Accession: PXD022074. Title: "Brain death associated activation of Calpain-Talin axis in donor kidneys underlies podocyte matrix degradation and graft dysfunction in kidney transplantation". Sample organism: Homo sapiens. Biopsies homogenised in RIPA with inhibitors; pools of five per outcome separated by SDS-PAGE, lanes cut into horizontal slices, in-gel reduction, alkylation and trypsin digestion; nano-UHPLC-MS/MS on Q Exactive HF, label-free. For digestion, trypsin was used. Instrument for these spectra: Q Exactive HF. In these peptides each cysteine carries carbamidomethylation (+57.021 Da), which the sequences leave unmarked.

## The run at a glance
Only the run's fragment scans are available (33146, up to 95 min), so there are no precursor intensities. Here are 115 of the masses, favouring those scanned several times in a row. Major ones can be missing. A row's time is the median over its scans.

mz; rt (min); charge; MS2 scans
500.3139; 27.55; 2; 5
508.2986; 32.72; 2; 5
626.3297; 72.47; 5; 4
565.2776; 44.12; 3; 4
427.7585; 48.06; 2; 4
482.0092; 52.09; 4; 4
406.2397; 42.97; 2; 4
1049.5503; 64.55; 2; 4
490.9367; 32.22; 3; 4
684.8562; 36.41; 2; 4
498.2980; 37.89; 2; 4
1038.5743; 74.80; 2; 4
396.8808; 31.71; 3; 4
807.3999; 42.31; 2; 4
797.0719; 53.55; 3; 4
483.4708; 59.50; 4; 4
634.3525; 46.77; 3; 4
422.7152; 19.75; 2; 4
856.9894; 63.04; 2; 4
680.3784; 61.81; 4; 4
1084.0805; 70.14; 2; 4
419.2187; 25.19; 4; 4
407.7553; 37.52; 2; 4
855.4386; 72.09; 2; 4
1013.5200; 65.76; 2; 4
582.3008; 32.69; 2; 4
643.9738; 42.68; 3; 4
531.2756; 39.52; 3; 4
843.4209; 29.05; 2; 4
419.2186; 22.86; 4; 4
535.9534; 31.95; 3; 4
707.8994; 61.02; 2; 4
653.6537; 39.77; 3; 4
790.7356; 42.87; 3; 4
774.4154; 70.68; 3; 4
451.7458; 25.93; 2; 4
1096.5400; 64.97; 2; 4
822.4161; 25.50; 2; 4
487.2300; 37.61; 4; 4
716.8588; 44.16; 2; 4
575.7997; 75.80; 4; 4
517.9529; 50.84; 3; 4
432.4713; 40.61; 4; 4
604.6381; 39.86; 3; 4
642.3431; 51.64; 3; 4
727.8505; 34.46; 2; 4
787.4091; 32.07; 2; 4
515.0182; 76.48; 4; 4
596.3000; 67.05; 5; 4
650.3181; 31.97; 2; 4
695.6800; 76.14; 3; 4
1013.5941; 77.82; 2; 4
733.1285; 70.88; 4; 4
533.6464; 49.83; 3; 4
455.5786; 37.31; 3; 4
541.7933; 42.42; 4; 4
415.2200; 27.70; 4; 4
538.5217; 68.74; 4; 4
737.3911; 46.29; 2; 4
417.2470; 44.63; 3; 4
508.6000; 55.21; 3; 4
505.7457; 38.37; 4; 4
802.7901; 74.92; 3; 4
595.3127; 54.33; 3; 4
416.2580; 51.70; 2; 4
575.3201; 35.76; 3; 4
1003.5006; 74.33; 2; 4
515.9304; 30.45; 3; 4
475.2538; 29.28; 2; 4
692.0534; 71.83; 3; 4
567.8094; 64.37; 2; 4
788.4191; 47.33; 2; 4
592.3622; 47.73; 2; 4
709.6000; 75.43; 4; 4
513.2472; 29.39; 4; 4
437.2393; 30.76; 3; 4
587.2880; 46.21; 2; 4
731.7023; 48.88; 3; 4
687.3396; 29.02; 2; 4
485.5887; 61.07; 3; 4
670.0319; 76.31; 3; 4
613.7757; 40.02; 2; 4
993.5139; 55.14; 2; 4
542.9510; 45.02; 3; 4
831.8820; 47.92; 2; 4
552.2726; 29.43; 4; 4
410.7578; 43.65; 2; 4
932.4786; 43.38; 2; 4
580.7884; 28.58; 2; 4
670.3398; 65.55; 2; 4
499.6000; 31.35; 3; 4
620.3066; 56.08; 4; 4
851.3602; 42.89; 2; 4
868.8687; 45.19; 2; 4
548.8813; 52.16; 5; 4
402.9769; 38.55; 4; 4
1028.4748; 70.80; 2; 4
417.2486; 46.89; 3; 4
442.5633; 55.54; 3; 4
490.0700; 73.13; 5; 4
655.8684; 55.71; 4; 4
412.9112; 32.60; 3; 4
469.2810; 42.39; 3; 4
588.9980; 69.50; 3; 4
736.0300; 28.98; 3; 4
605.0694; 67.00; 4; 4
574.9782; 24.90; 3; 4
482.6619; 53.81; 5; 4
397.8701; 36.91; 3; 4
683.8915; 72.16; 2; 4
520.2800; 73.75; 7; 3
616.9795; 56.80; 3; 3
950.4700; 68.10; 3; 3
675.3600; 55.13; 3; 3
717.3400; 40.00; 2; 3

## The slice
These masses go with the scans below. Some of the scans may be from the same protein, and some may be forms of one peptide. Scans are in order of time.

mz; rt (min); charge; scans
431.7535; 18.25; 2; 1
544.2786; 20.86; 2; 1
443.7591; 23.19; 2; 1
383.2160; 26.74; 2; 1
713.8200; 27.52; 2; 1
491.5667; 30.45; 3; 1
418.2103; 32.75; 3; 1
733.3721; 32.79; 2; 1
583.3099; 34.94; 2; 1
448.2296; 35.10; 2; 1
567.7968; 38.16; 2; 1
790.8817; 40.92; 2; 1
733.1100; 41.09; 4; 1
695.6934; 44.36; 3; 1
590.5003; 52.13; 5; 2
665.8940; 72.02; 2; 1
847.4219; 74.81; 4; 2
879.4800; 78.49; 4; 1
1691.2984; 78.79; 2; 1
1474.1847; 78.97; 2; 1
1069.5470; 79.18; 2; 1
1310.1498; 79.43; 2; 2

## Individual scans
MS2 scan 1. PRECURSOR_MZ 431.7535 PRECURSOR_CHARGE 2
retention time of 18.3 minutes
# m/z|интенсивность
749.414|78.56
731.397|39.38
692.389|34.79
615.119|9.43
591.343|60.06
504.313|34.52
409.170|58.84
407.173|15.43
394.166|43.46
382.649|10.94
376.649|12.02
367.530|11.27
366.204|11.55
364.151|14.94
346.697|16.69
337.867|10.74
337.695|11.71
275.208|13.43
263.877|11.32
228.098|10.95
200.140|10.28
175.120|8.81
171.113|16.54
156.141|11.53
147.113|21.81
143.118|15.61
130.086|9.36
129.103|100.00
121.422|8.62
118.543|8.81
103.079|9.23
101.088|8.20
Fragment assignments: {"147.113": "y1 +K", "275.208": "y2 +K", "504.313": "y5 +GTA", "591.343": "y6 +S", "692.389": "y7 +T", "346.697": "y7 2+", "749.414": "y8 +G", "171.113": "b2 +LG", "129.103": "y1-H2O", "130.086": "y1-NH3", "337.695": "y7-H2O 2+", "731.397": "y8-H2O", "366.204": "y8-H2O 2+", "143.118": "a2", "200.140": "int(AK)"}
Call: LGTSGTAKK (secure, 99%)
Protein: Protein phosphatase 1 regulatory subunit 1A (PPP1R1A, Q13522)

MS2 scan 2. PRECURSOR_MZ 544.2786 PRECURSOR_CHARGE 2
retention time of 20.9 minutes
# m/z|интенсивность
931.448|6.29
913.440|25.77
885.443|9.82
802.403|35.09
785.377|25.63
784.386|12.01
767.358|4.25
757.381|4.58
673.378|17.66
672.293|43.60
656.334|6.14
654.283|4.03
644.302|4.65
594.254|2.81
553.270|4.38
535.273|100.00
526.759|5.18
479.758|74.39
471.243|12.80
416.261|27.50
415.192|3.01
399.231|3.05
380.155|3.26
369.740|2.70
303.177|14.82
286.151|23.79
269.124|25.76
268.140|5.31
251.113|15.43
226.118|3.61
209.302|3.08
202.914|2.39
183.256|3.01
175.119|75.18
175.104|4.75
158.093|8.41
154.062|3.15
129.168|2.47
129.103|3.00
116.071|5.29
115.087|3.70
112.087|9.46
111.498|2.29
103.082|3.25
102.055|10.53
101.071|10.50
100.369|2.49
Fragment assignments: {"175.119": "y1 +R", "303.177": "y2 +Q", "416.261": "y3 +L", "802.403": "y6 +EQE", "479.758": "y7 2+ +R", "286.151": "b2 +ER", "415.192": "b3 +E", "672.293": "b5 +QE", "785.377": "b6 +L", "913.440": "b7 +Q", "158.093": "y1-NH3", "399.231": "y3-NH3", "656.334": "y5-NH3", "784.386": "y6-H2O", "471.243": "y7-NH3 2+", "268.140": "b2-H2O", "269.124": "b2-NH3", "654.283": "b5-H2O", "102.055": "a1", "644.302": "a5", "757.381": "a6", "885.443": "a7", "535.273": "parent-H2O 2+", "101.071": "imm Q", "112.087": "imm R-NH3"}
Call: EREQELQR (secure, 99%)
Protein: Uncharacterized protein MISP3 (MISP3, Q96FF7)

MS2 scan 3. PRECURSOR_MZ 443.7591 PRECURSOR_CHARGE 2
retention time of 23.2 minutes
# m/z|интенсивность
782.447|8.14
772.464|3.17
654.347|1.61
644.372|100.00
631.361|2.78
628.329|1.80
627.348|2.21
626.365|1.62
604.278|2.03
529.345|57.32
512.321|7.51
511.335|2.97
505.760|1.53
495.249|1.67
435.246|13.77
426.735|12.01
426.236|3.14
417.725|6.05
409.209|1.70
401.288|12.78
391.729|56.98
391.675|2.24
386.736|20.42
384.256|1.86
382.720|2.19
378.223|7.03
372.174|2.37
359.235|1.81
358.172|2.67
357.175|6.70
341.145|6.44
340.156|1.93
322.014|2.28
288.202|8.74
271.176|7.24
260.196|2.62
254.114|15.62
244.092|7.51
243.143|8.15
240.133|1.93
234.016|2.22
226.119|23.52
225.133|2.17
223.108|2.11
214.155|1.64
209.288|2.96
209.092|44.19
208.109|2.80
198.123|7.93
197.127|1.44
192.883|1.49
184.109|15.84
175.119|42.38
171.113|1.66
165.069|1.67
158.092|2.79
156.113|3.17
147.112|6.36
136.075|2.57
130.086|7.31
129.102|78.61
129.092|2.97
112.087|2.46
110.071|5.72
Fragment assignments: {"175.119": "y1 +R", "288.202": "y2 +I", "401.288": "y3 +L", "529.345": "y4 +Q", "644.372": "y5 +D", "772.464": "y6 +K", "386.736": "y6 2+", "243.143": "b2 +NK", "358.172": "b3 +D", "158.092": "y1-NH3", "271.176": "y2-NH3", "384.256": "y3-NH3", "511.335": "y4-H2O", "512.321": "y4-NH3", "626.365": "y5-H2O", "627.348": "y5-NH3", "378.223": "y6-NH3 2+", "225.133": "b2-H2O", "226.119": "b2-NH3", "341.145": "b3-NH3", "435.246": "parent-NH3 2+", "244.092": "int(DQ)", "357.175": "int(DQL)", "112.087": "imm R-NH3"}
Call: NKDQLIR (secure, 99%)
Protein: ATP synthase mitochondrial F1 complex assembly factor 2 (ATPAF2, Q8N5M1)

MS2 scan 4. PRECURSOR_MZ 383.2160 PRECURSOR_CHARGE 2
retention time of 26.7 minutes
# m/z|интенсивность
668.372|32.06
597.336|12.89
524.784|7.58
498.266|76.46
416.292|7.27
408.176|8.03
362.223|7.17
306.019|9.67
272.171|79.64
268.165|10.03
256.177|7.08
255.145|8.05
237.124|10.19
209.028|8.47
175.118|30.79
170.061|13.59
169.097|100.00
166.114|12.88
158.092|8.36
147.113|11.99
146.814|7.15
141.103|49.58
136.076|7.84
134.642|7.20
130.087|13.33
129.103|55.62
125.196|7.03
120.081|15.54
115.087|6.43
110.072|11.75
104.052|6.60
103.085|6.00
Fragment assignments: {"175.118": "y1 +R", "272.171": "y2 +P", "498.266": "y4 +PE", "597.336": "y5 +V", "668.372": "y6 +A", "169.097": "b2 +PA", "268.165": "b3 +V", "158.092": "y1-NH3", "255.145": "y2-NH3", "141.103": "a2"}
Call: PAVPEPR (secure, 98%)
Protein: Uncharacterized protein MISP3 (MISP3, Q96FF7)

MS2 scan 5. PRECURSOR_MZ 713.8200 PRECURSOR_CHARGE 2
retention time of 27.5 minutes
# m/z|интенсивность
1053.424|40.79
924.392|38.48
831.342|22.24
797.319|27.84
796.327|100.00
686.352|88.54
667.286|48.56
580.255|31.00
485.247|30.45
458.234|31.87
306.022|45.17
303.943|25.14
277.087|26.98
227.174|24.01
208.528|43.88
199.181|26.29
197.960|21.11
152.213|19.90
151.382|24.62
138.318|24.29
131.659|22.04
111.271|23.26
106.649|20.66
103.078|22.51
Fragment assignments: {"580.255": "y5", "667.286": "y6 +S", "796.327": "y7 +E", "924.392": "y8 +Q", "1053.424": "y9 +E", "227.174": "b2 +LL", "485.247": "b4-H2O", "199.181": "a2", "277.087": "int(M(ox)E)"}
Call: LLM(ox)EQESSACSR (secure, 99%)
Protein: Peroxisomal membrane protein 11B (PEX11B, O96011)

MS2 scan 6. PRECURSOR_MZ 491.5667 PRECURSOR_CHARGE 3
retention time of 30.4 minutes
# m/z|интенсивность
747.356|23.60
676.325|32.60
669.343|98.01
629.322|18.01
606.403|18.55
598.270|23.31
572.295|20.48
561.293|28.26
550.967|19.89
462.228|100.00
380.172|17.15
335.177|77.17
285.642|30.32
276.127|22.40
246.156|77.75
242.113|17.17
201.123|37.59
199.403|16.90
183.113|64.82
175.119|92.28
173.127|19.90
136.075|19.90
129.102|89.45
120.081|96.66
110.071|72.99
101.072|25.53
Fragment assignments: {"175.119": "y1 +R", "246.156": "y2 +A", "462.228": "y4 +SE", "561.293": "y5 +V", "676.325": "y6 +D", "747.356": "y7 +A", "380.172": "b4", "598.270": "b6 +AF", "101.072": "imm Q", "110.071": "imm H", "120.081": "imm F"}
Call: GNHAAFQADVSEAR (secure, 99%)
Protein: (3R)-3-hydroxyacyl-CoA dehydrogenase (HSD17B8, Q92506)

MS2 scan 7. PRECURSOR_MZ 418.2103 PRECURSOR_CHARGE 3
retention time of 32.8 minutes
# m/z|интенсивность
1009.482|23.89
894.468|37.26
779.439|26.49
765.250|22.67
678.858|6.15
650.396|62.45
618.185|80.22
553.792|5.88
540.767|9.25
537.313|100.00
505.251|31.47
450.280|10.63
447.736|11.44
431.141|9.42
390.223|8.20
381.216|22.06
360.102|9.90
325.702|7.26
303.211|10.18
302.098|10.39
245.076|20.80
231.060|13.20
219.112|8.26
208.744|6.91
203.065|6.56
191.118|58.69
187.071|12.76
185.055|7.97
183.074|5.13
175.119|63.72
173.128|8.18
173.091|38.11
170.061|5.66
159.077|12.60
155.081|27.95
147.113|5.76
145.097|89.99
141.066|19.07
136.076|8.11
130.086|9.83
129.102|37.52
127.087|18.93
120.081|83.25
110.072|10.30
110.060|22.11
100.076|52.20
Fragment assignments: {"175.119": "y1 +R", "303.211": "y2 +K", "450.280": "y3 +F", "537.313": "y4 +S", "650.396": "y5 +L", "325.702": "y5 2+", "779.439": "y6 +E", "390.223": "y6 2+", "894.468": "y7 +D", "447.736": "y7 2+", "1009.482": "y8 +D", "505.251": "y8 2+", "540.767": "y9 2+ +A", "173.091": "b2 +AT", "381.216": "y6-H2O 2+", "155.081": "b2-H2O", "145.097": "a2", "159.077": "int(AD-CO)", "187.071": "int(AD)", "203.065": "int(DD-CO)", "231.060": "int(DD)", "245.076": "int(DE)", "302.098": "int(ADD)", "360.102": "int(DDE)", "431.141": "int(ADDE)", "120.081": "imm F"}
Call: ATADDELSFKR (secure, 99%)
Protein: Growth factor receptor-bound protein 2 (GRB2, P62993)

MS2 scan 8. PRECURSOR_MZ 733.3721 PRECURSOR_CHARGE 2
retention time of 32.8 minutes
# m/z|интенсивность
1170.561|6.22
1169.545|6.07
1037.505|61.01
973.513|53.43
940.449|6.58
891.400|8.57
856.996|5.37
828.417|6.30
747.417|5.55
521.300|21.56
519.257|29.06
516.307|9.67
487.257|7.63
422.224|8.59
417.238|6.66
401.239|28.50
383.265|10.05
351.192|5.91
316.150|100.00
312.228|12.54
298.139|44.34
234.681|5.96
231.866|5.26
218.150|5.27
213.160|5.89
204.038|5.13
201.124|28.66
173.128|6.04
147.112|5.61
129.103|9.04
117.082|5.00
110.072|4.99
Fragment assignments: {"147.112": "y1 +K", "940.449": "y8", "1037.505": "y9 +P", "519.257": "y9 2+", "201.124": "b2 +LS", "316.150": "b3 +D", "129.103": "y1-H2O", "747.417": "y7-CH4SO", "973.513": "y9-CH4SO", "487.257": "y9-CH4SO 2+", "298.139": "b3-H2O", "173.128": "a2"}
Call: LSDIPEGKNM(ox)AFK (probable, 90%)
Protein: Cytochrome b-c1 complex subunit Rieske, mitochondrial (UQCRFS1, P47985) (or a close relative)

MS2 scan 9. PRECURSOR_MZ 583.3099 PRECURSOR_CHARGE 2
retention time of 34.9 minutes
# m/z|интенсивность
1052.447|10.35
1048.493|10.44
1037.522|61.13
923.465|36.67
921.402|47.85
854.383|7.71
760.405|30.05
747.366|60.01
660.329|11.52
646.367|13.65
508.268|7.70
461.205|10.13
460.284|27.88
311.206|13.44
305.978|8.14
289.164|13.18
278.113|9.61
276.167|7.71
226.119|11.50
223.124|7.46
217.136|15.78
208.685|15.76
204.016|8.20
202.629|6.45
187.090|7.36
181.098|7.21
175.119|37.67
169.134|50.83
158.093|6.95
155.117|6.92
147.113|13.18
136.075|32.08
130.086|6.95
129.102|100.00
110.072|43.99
Fragment assignments: {"175.119": "y1 +R", "276.167": "y2 +T", "460.284": "y4 +AI", "646.367": "y5 +W", "760.405": "y6 +N", "923.465": "y7 +Y", "1037.522": "y8 +N", "158.093": "y1-NH3", "226.119": "b2-NH3", "136.075": "imm Y"}
Call: KNYNWAITR (secure, 99%)
Protein: Small ribosomal subunit protein mS26 (MRPS26, Q9BYN8)

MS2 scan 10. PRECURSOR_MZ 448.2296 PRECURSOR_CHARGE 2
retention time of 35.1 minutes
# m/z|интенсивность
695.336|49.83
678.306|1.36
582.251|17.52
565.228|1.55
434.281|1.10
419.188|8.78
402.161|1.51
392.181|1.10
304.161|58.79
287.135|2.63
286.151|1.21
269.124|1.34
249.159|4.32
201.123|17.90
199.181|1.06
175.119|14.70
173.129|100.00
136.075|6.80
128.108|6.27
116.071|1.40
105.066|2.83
Fragment assignments: {"175.119": "y1 +R", "304.161": "y2 +E", "419.188": "y3 +D", "582.251": "y4 +Y", "695.336": "y5 +L", "201.123": "b2 +SI", "286.151": "y2-H2O", "287.135": "y2-NH3", "402.161": "y3-NH3", "565.228": "y4-NH3", "678.306": "y5-NH3", "173.129": "a2", "392.181": "int(LYD)", "136.075": "imm Y"}
Call: SILYDER (secure, 99%)
Protein: Proteasome subunit alpha type-2 (PSMA2, P25787)

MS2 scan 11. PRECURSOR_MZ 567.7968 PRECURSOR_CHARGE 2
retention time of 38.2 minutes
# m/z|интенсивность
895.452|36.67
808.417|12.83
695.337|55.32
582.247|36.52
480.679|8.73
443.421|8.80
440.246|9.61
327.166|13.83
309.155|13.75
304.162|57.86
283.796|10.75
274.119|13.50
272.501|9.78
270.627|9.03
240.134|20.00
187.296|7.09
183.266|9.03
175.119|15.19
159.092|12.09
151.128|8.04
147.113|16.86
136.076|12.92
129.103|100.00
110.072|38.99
Against scan 10, this peptide measures about 239.13 Da heavier. Recurring here: that scan's y1, y2, y4 and y5. Moved by the same mass: scan 10's b2 to 440.246 (b4 here).
Fragment assignments: {"175.119": "y1 +R", "304.162": "y2 +E", "582.247": "y4 +YD", "695.337": "y5 +L", "808.417": "y6 +I", "895.452": "y7 +S", "240.134": "b2 +(pyro)-QK", "327.166": "b3 +S", "440.246": "b4 +I", "309.155": "b3-H2O", "136.076": "imm Y"}
Call: (pyro)-QKSILYDER (probable, 90%)
Protein: Proteasome subunit alpha type-2 (PSMA2, P25787)

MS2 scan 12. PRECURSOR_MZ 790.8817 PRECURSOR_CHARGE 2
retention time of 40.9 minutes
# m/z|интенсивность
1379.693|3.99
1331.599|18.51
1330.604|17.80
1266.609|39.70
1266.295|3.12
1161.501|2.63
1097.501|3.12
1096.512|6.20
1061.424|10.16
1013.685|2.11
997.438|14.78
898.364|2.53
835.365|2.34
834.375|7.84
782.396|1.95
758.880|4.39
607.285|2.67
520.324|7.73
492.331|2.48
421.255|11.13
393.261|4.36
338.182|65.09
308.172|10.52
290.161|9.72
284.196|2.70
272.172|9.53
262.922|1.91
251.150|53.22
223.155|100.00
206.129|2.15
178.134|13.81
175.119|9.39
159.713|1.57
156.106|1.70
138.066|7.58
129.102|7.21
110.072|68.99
Fragment assignments: {"175.119": "y1 +R", "338.182": "y2 +Y", "607.285": "y5 +GPD", "898.364": "y8 +SGM(ox)", "1061.424": "y9 +Y", "1330.604": "y12 +GLV", "251.150": "b2 +HI", "308.172": "b3 +G", "421.255": "b4 +L", "520.324": "b5 +V", "834.375": "y8-CH4SO", "997.438": "y9-CH4SO", "1096.512": "y10-CH4SO", "1266.609": "y12-CH4SO", "1379.693": "y13-CH4SO", "290.161": "b3-H2O", "223.155": "a2", "393.261": "a4", "492.331": "a5", "758.880": "parent-CH4SO 2+", "284.196": "int(IGL)", "110.072": "imm H", "1331.599": "y12 iso1"}
Call: HIGLVYSGM(ox)GPDYR (secure, 99%)
Protein: Proteasome subunit alpha type-2 (PSMA2, P25787)

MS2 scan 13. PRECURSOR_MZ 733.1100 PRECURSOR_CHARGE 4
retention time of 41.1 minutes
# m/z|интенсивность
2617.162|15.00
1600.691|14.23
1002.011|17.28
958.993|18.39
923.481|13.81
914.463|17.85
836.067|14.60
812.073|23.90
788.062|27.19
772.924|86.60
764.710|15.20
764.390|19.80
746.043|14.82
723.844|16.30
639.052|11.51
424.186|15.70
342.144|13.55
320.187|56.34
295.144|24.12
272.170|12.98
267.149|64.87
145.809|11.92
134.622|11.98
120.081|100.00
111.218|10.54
Fragment assignments: {"272.170": "y2 +PR", "320.187": "y6 2+", "772.924": "y15 2+", "1002.011": "y21 2+", "788.062": "y26 3+", "295.144": "b2 +FF", "424.186": "b3 +E", "914.463": "y19-NH3 2+", "267.149": "a2", "120.081": "imm F"}
Call: FFEAAAGSGSSAGAGDGAGPQRLPEPGGRPR as its M+2 isotope (probable, 90%)
Protein: Uncharacterized protein MISP3 (MISP3, Q96FF7)

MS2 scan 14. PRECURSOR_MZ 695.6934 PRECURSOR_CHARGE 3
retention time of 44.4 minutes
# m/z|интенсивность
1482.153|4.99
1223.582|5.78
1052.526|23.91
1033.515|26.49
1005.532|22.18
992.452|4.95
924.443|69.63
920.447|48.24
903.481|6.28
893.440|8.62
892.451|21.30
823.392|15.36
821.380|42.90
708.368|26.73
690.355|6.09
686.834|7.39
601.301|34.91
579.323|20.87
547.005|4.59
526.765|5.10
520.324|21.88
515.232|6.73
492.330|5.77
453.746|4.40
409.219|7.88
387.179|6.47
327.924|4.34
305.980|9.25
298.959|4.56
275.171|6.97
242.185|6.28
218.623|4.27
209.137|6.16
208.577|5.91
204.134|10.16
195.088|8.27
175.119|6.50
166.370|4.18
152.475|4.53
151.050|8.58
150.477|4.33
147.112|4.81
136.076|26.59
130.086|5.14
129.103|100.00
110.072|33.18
Fragment assignments: {"175.119": "y1 +R", "409.219": "y3 +AY", "579.323": "y5 +GI", "708.368": "y6 +E", "823.392": "y7 +D", "924.443": "y8 +T", "1052.526": "y9 +K", "526.765": "y9 2+", "601.301": "b5", "821.380": "b7 +YG", "920.447": "b8 +V", "690.355": "y6-H2O", "892.451": "a8", "242.185": "int(LK)", "136.076": "imm Y"}
Call: RLSEDYGVLKTDEGIAYR (secure, 99%)
Protein: Peroxiredoxin-2 (PRDX2, P32119)

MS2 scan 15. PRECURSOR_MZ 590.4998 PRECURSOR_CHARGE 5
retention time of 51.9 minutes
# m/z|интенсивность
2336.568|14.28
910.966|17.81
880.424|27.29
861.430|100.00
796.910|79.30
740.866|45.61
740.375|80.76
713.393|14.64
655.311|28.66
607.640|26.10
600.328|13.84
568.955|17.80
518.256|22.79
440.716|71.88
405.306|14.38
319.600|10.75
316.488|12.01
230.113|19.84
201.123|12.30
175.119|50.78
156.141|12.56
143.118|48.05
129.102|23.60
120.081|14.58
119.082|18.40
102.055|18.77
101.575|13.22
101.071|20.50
Fragment assignments: {"175.119": "y1 +R", "518.256": "y4 +DLD", "655.311": "y5 +H", "880.424": "y7 +PQ", "440.716": "y7 2+", "740.375": "y12 2+", "796.910": "y13 2+ +L", "861.430": "y14 2+ +E", "910.966": "y15 2+ +V", "607.640": "y15 3+", "230.113": "b2 +TQ", "600.328": "b5 +KEI", "201.123": "int(LS)", "101.071": "imm Q", "102.055": "imm E"}
Call: TQKEIEQEAAVELSQLRDPQHDLDR (probable, 90%)
Protein: Cytochrome b-c1 complex subunit Rieske, mitochondrial (UQCRFS1, P47985)

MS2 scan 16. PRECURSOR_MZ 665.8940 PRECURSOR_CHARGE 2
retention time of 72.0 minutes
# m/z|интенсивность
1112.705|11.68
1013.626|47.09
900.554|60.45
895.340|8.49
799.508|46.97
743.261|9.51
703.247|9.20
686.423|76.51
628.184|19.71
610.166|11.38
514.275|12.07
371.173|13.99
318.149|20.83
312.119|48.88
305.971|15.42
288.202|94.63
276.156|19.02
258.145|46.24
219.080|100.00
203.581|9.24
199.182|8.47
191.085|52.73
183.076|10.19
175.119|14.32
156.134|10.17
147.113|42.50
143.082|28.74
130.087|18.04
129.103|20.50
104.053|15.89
Fragment assignments: {"175.119": "y1 +R", "288.202": "y2 +L", "686.423": "y6", "799.508": "y7 +L", "900.554": "y8 +T", "1013.626": "y9 +L", "1112.705": "y10 +V", "219.080": "b2 +SM", "318.149": "b3 +V", "514.275": "b5-H2O", "191.085": "a2", "104.053": "imm M"}
Call: SMVLTLGLIDLR (secure, 99%)
Protein: ATP synthase mitochondrial F1 complex assembly factor 2 (ATPAF2, Q8N5M1)

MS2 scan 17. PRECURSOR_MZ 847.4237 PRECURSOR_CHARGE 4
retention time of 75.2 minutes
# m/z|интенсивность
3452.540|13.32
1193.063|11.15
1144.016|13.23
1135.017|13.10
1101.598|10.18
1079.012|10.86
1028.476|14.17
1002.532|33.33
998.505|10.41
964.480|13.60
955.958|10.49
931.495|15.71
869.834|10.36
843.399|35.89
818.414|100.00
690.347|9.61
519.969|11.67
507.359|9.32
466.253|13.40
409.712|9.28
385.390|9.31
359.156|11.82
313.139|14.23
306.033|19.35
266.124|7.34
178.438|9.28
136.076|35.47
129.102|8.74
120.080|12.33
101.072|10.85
Fragment assignments: {"998.505": "y8", "843.399": "y14 2+", "1028.476": "y17 2+ +EQI", "1079.012": "y18 2+ +T", "1193.063": "y20 2+ +VE", "690.347": "b6", "818.414": "b7 +Q", "409.712": "b7 2+", "931.495": "b8 +I", "466.253": "b8 2+", "1002.532": "b9 +A", "1101.598": "b10 +V", "129.102": "y1-H2O", "1135.017": "y19-NH3 2+", "359.156": "int(TEQ)", "101.072": "imm Q", "136.076": "imm Y"}
Call: RLEAGYQIAVETEQIGQEMLENLSHDREK (probable, 90%)
Protein: Vesicle transport through interaction with t-SNAREs homolog 1A (VTI1A, Q96AJ9)

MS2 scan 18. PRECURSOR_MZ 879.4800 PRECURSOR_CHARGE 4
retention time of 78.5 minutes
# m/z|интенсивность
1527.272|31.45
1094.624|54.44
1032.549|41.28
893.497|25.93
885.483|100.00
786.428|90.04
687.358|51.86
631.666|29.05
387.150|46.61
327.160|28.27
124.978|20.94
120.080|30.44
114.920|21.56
Fragment assignments: {"687.358": "y7", "786.428": "y8 +V", "885.483": "y9 +V", "1032.549": "y10 +F", "893.497": "b17 2+", "327.160": "b4-H2O", "387.150": "int(PSSD)", "120.080": "imm F"}
Call: VGTSFSIPVVSDVRELVPSSDPIVFVVGAFAHGK as its M+2 isotope (uncertain, 60%); else something unlisted (uncertain, 40%)
Protein: Ribosomal RNA small subunit methyltransferase NEP1 (EMG1, Q92979), if the peptide is right

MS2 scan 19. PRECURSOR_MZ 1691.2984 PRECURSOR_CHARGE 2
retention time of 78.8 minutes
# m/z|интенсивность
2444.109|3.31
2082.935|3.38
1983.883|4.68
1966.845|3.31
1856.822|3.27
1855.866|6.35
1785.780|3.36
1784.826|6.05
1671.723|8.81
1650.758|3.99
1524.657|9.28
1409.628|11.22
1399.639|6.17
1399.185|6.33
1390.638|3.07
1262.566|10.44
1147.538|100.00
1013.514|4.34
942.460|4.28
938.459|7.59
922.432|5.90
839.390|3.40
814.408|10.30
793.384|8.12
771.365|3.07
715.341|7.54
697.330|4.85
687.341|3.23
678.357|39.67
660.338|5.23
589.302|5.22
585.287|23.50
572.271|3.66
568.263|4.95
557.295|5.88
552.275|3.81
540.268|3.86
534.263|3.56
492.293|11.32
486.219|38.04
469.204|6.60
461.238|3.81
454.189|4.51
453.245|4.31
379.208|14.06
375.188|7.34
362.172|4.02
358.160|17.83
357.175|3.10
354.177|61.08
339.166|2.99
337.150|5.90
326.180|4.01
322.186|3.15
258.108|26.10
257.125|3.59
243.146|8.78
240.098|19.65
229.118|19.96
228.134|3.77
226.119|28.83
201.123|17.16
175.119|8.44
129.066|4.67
Fragment assignments: {"175.119": "y1 +R", "322.186": "y2 +F", "379.208": "y3 +G", "492.293": "y4 +L", "678.357": "y6 +GE", "793.384": "y7 +D", "922.432": "y8 +E", "1147.538": "y10 +PQ", "1262.566": "y11 +D", "1409.628": "y12 +F", "1524.657": "y13 +D", "1671.723": "y14 +F", "1784.826": "y15 +L", "1855.866": "y16 +A", "1983.883": "y17 +Q", "229.118": "b2 +DI", "358.160": "b3 +E", "486.219": "b4 +Q", "585.287": "b5 +V", "938.459": "b8 +PQQ", "660.338": "y6-H2O", "1390.638": "y24-NH3 2+", "568.263": "b5-NH3", "201.123": "a2", "557.295": "a5", "226.119": "int(PQ)", "228.134": "int(QV)", "240.098": "int(EQ-H2O)", "257.125": "int(QQ)", "258.108": "int(EQ)", "339.166": "int(EQV-H2O)", "354.177": "int(PQQ)", "357.175": "int(EQV)", "362.172": "int(PTY)", "453.245": "int(QVPQ)", "461.238": "int(PTYV)", "552.275": "int(PQQPT)", "589.302": "int(PTYVQ)", "715.341": "int(PQQPTY)"}
Call: DIEQVPQQPTYVQALFDFDPQEDGELGFR (secure, 99%)
Protein: Growth factor receptor-bound protein 2 (GRB2, P62993)

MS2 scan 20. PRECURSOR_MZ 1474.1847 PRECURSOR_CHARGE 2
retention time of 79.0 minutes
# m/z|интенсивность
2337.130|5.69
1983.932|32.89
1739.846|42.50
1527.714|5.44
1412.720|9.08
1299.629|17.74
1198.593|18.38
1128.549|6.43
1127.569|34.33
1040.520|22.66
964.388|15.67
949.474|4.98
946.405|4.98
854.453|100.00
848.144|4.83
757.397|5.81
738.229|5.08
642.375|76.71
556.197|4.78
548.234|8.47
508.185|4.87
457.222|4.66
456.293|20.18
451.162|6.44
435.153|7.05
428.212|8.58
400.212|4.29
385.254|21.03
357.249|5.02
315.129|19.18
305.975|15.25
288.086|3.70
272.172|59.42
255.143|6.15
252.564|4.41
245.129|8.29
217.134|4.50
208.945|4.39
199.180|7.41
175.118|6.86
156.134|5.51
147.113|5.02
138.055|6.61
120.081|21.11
Fragment assignments: {"175.118": "y1 +R", "272.172": "y2 +P", "385.254": "y3 +L", "456.293": "y4 +A", "642.375": "y5 +W", "757.397": "y6 +D", "854.453": "y7 +P", "1040.520": "y8 +W", "1127.569": "y9 +S", "1198.593": "y10 +A", "1299.629": "y11 +T", "1412.720": "y12 +L", "1739.846": "y15 +PDD", "1983.932": "y17 +PF", "457.222": "b4", "255.143": "y2-NH3", "946.405": "b9-H2O", "199.180": "a2", "217.134": "int(PF-CO)", "245.129": "int(PF)", "451.162": "int(FGMD)", "120.081": "imm F"}
Call: LLDDGFGMDPFPDDLTASWPDWALPR (secure, 99%)
Protein: Heat shock protein beta-8 (HSPB8, Q9UJY1)

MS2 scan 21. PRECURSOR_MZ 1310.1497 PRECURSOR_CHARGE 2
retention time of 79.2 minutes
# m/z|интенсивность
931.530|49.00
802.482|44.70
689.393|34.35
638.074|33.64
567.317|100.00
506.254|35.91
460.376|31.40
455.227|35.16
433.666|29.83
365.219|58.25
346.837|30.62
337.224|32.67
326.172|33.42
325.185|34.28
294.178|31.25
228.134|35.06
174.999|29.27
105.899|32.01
Fragment assignments: {"294.178": "b3 +(+26)-LGP", "365.219": "b4 +A", "689.393": "b7 +PLN", "802.482": "b8 +L", "931.530": "b9 +E", "337.224": "a4", "325.185": "int(PLN)", "326.172": "int(EVP)", "567.317": "int(PLNLE)"}
Call: (+26)-LGPAPLNLEVPTYEFTSDDM(ox)VIVG (uncertain, 40%); else something unlisted (uncertain, 60%)
Protein: Cytochrome b-c1 complex subunit Rieske, mitochondrial (UQCRFS1, P47985), if the peptide is right

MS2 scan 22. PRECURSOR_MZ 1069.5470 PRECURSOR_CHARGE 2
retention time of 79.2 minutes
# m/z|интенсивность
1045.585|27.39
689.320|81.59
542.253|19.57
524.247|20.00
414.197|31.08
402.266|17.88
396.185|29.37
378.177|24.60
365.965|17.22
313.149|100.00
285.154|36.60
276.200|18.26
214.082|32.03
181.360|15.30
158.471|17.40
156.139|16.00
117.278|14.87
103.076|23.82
Fragment assignments: {"402.266": "y4", "1045.585": "y11", "214.082": "b2 +(fo)-NA", "313.149": "b3 +V", "414.197": "b4 +T", "542.253": "b5 +Q", "689.320": "b6 +F", "396.185": "b4-H2O", "524.247": "b5-H2O", "285.154": "a3"}
Call: (fo)-NAVTQFVSSMSASADVLALAK (uncertain, 40%); else something unlisted (uncertain, 60%)
Protein: Cytochrome b-c1 complex subunit Rieske, mitochondrial (UQCRFS1, P47985) (or a close relative), if the peptide is right

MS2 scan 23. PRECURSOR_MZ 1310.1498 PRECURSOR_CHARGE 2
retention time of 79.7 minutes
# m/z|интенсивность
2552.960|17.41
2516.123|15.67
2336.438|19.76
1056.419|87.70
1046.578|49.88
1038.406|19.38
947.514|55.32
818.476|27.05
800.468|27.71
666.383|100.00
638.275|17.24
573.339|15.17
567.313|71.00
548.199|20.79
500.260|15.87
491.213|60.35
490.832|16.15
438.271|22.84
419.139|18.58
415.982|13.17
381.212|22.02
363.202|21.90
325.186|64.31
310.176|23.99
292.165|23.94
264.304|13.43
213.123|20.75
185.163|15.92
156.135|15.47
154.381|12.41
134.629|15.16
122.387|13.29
Fragment assignments: {"213.123": "b2 +(ac)-LG", "310.176": "b3 +P", "381.212": "b4 +A", "818.476": "b8", "947.514": "b9 +E", "1046.578": "b10 +V", "292.165": "b3-H2O", "363.202": "b4-H2O", "573.339": "b6-H2O", "800.468": "b8-H2O", "325.186": "int(PLN)", "419.139": "int(TSDD)", "438.271": "int(PLNL)", "491.213": "int(PTYE)", "567.313": "int(PLNLE)", "666.383": "int(PLNLEV)"}
Call: (ac)-LGPAPLNLEVPTYEFTSDDMVIVG (uncertain, 40%); else something unlisted (uncertain, 60%)
Protein: Cytochrome b-c1 complex subunit Rieske, mitochondrial (UQCRFS1, P47985), if the peptide is right

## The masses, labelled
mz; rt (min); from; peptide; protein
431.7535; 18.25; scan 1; LGTSGTAKK; PPP1R1A
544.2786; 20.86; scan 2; EREQELQR; MISP3
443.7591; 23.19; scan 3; NKDQLIR; ATPAF2
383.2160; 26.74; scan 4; PAVPEPR; MISP3
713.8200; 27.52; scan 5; LLM(ox)EQESSACSR; PEX11B
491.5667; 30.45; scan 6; GNHAAFQADVSEAR; HSD17B8
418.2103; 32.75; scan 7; ATADDELSFKR; GRB2
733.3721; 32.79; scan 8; LSDIPEGKNM(ox)AFK; UQCRFS1 (or a close relative)
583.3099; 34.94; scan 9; KNYNWAITR; MRPS26
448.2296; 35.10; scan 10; SILYDER; PSMA2
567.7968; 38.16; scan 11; (pyro)-QKSILYDER; PSMA2
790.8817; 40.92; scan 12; HIGLVYSGM(ox)GPDYR; PSMA2
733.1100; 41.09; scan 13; FFEAAAGSGSSAGAGDGAGPQRLPEPGGRPR as its M+2 isotope; MISP3
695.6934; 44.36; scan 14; RLSEDYGVLKTDEGIAYR; PRDX2
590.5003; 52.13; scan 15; TQKEIEQEAAVELSQLRDPQHDLDR; UQCRFS1
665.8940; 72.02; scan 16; SMVLTLGLIDLR; ATPAF2
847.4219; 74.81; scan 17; RLEAGYQIAVETEQIGQEMLENLSHDREK; VTI1A
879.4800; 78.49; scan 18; VGTSFSIPVVSDVRELVPSSDPIVFVVGAFAHGK as its M+2 isotope (uncertain); EMG1, if the peptide is right
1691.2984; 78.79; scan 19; DIEQVPQQPTYVQALFDFDPQEDGELGFR; GRB2
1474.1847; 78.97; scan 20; LLDDGFGMDPFPDDLTASWPDWALPR; HSPB8
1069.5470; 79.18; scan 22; (fo)-NAVTQFVSSMSASADVLALAK (only a guess); UQCRFS1 (or a close relative), if the peptide is right
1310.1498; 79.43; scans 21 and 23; (ac)-LGPAPLNLEVPTYEFTSDDMVIVG (only a guess); UQCRFS1, if the peptide is right

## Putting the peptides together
- Scans 2, 4 and 13: 3 peptides of Uncharacterized protein MISP3 (MISP3, Q96FF7). These scans cover residues 82-88, 102-132 and 163-170 of its 219 residues.
- Scans 3 and 16: 2 peptides of ATP synthase mitochondrial F1 complex assembly factor 2 (ATPAF2, Q8N5M1). These scans cover residues 123-129 and 216-227 of its 289 residues.
- Scans 7 and 19: 2 peptides of Growth factor receptor-bound protein 2 (GRB2, P62993). These scans cover residues 11-21 and 150-178 of its 217 residues.
- Scans 8 and 15: 2 peptides of Cytochrome b-c1 complex subunit Rieske, mitochondrial (UQCRFS1, P47985). These scans cover residues 156-168 and 180-204 of its 274 residues. 1 of the peptides could also come from a close relative. Scans 21, 22 and 23 may belong here too.
- Scans 10, 11 and 12: 3 peptides of Proteasome subunit alpha type-2 (PSMA2, P25787). These scans cover residues 52-60 and 71-84 of its 234 residues.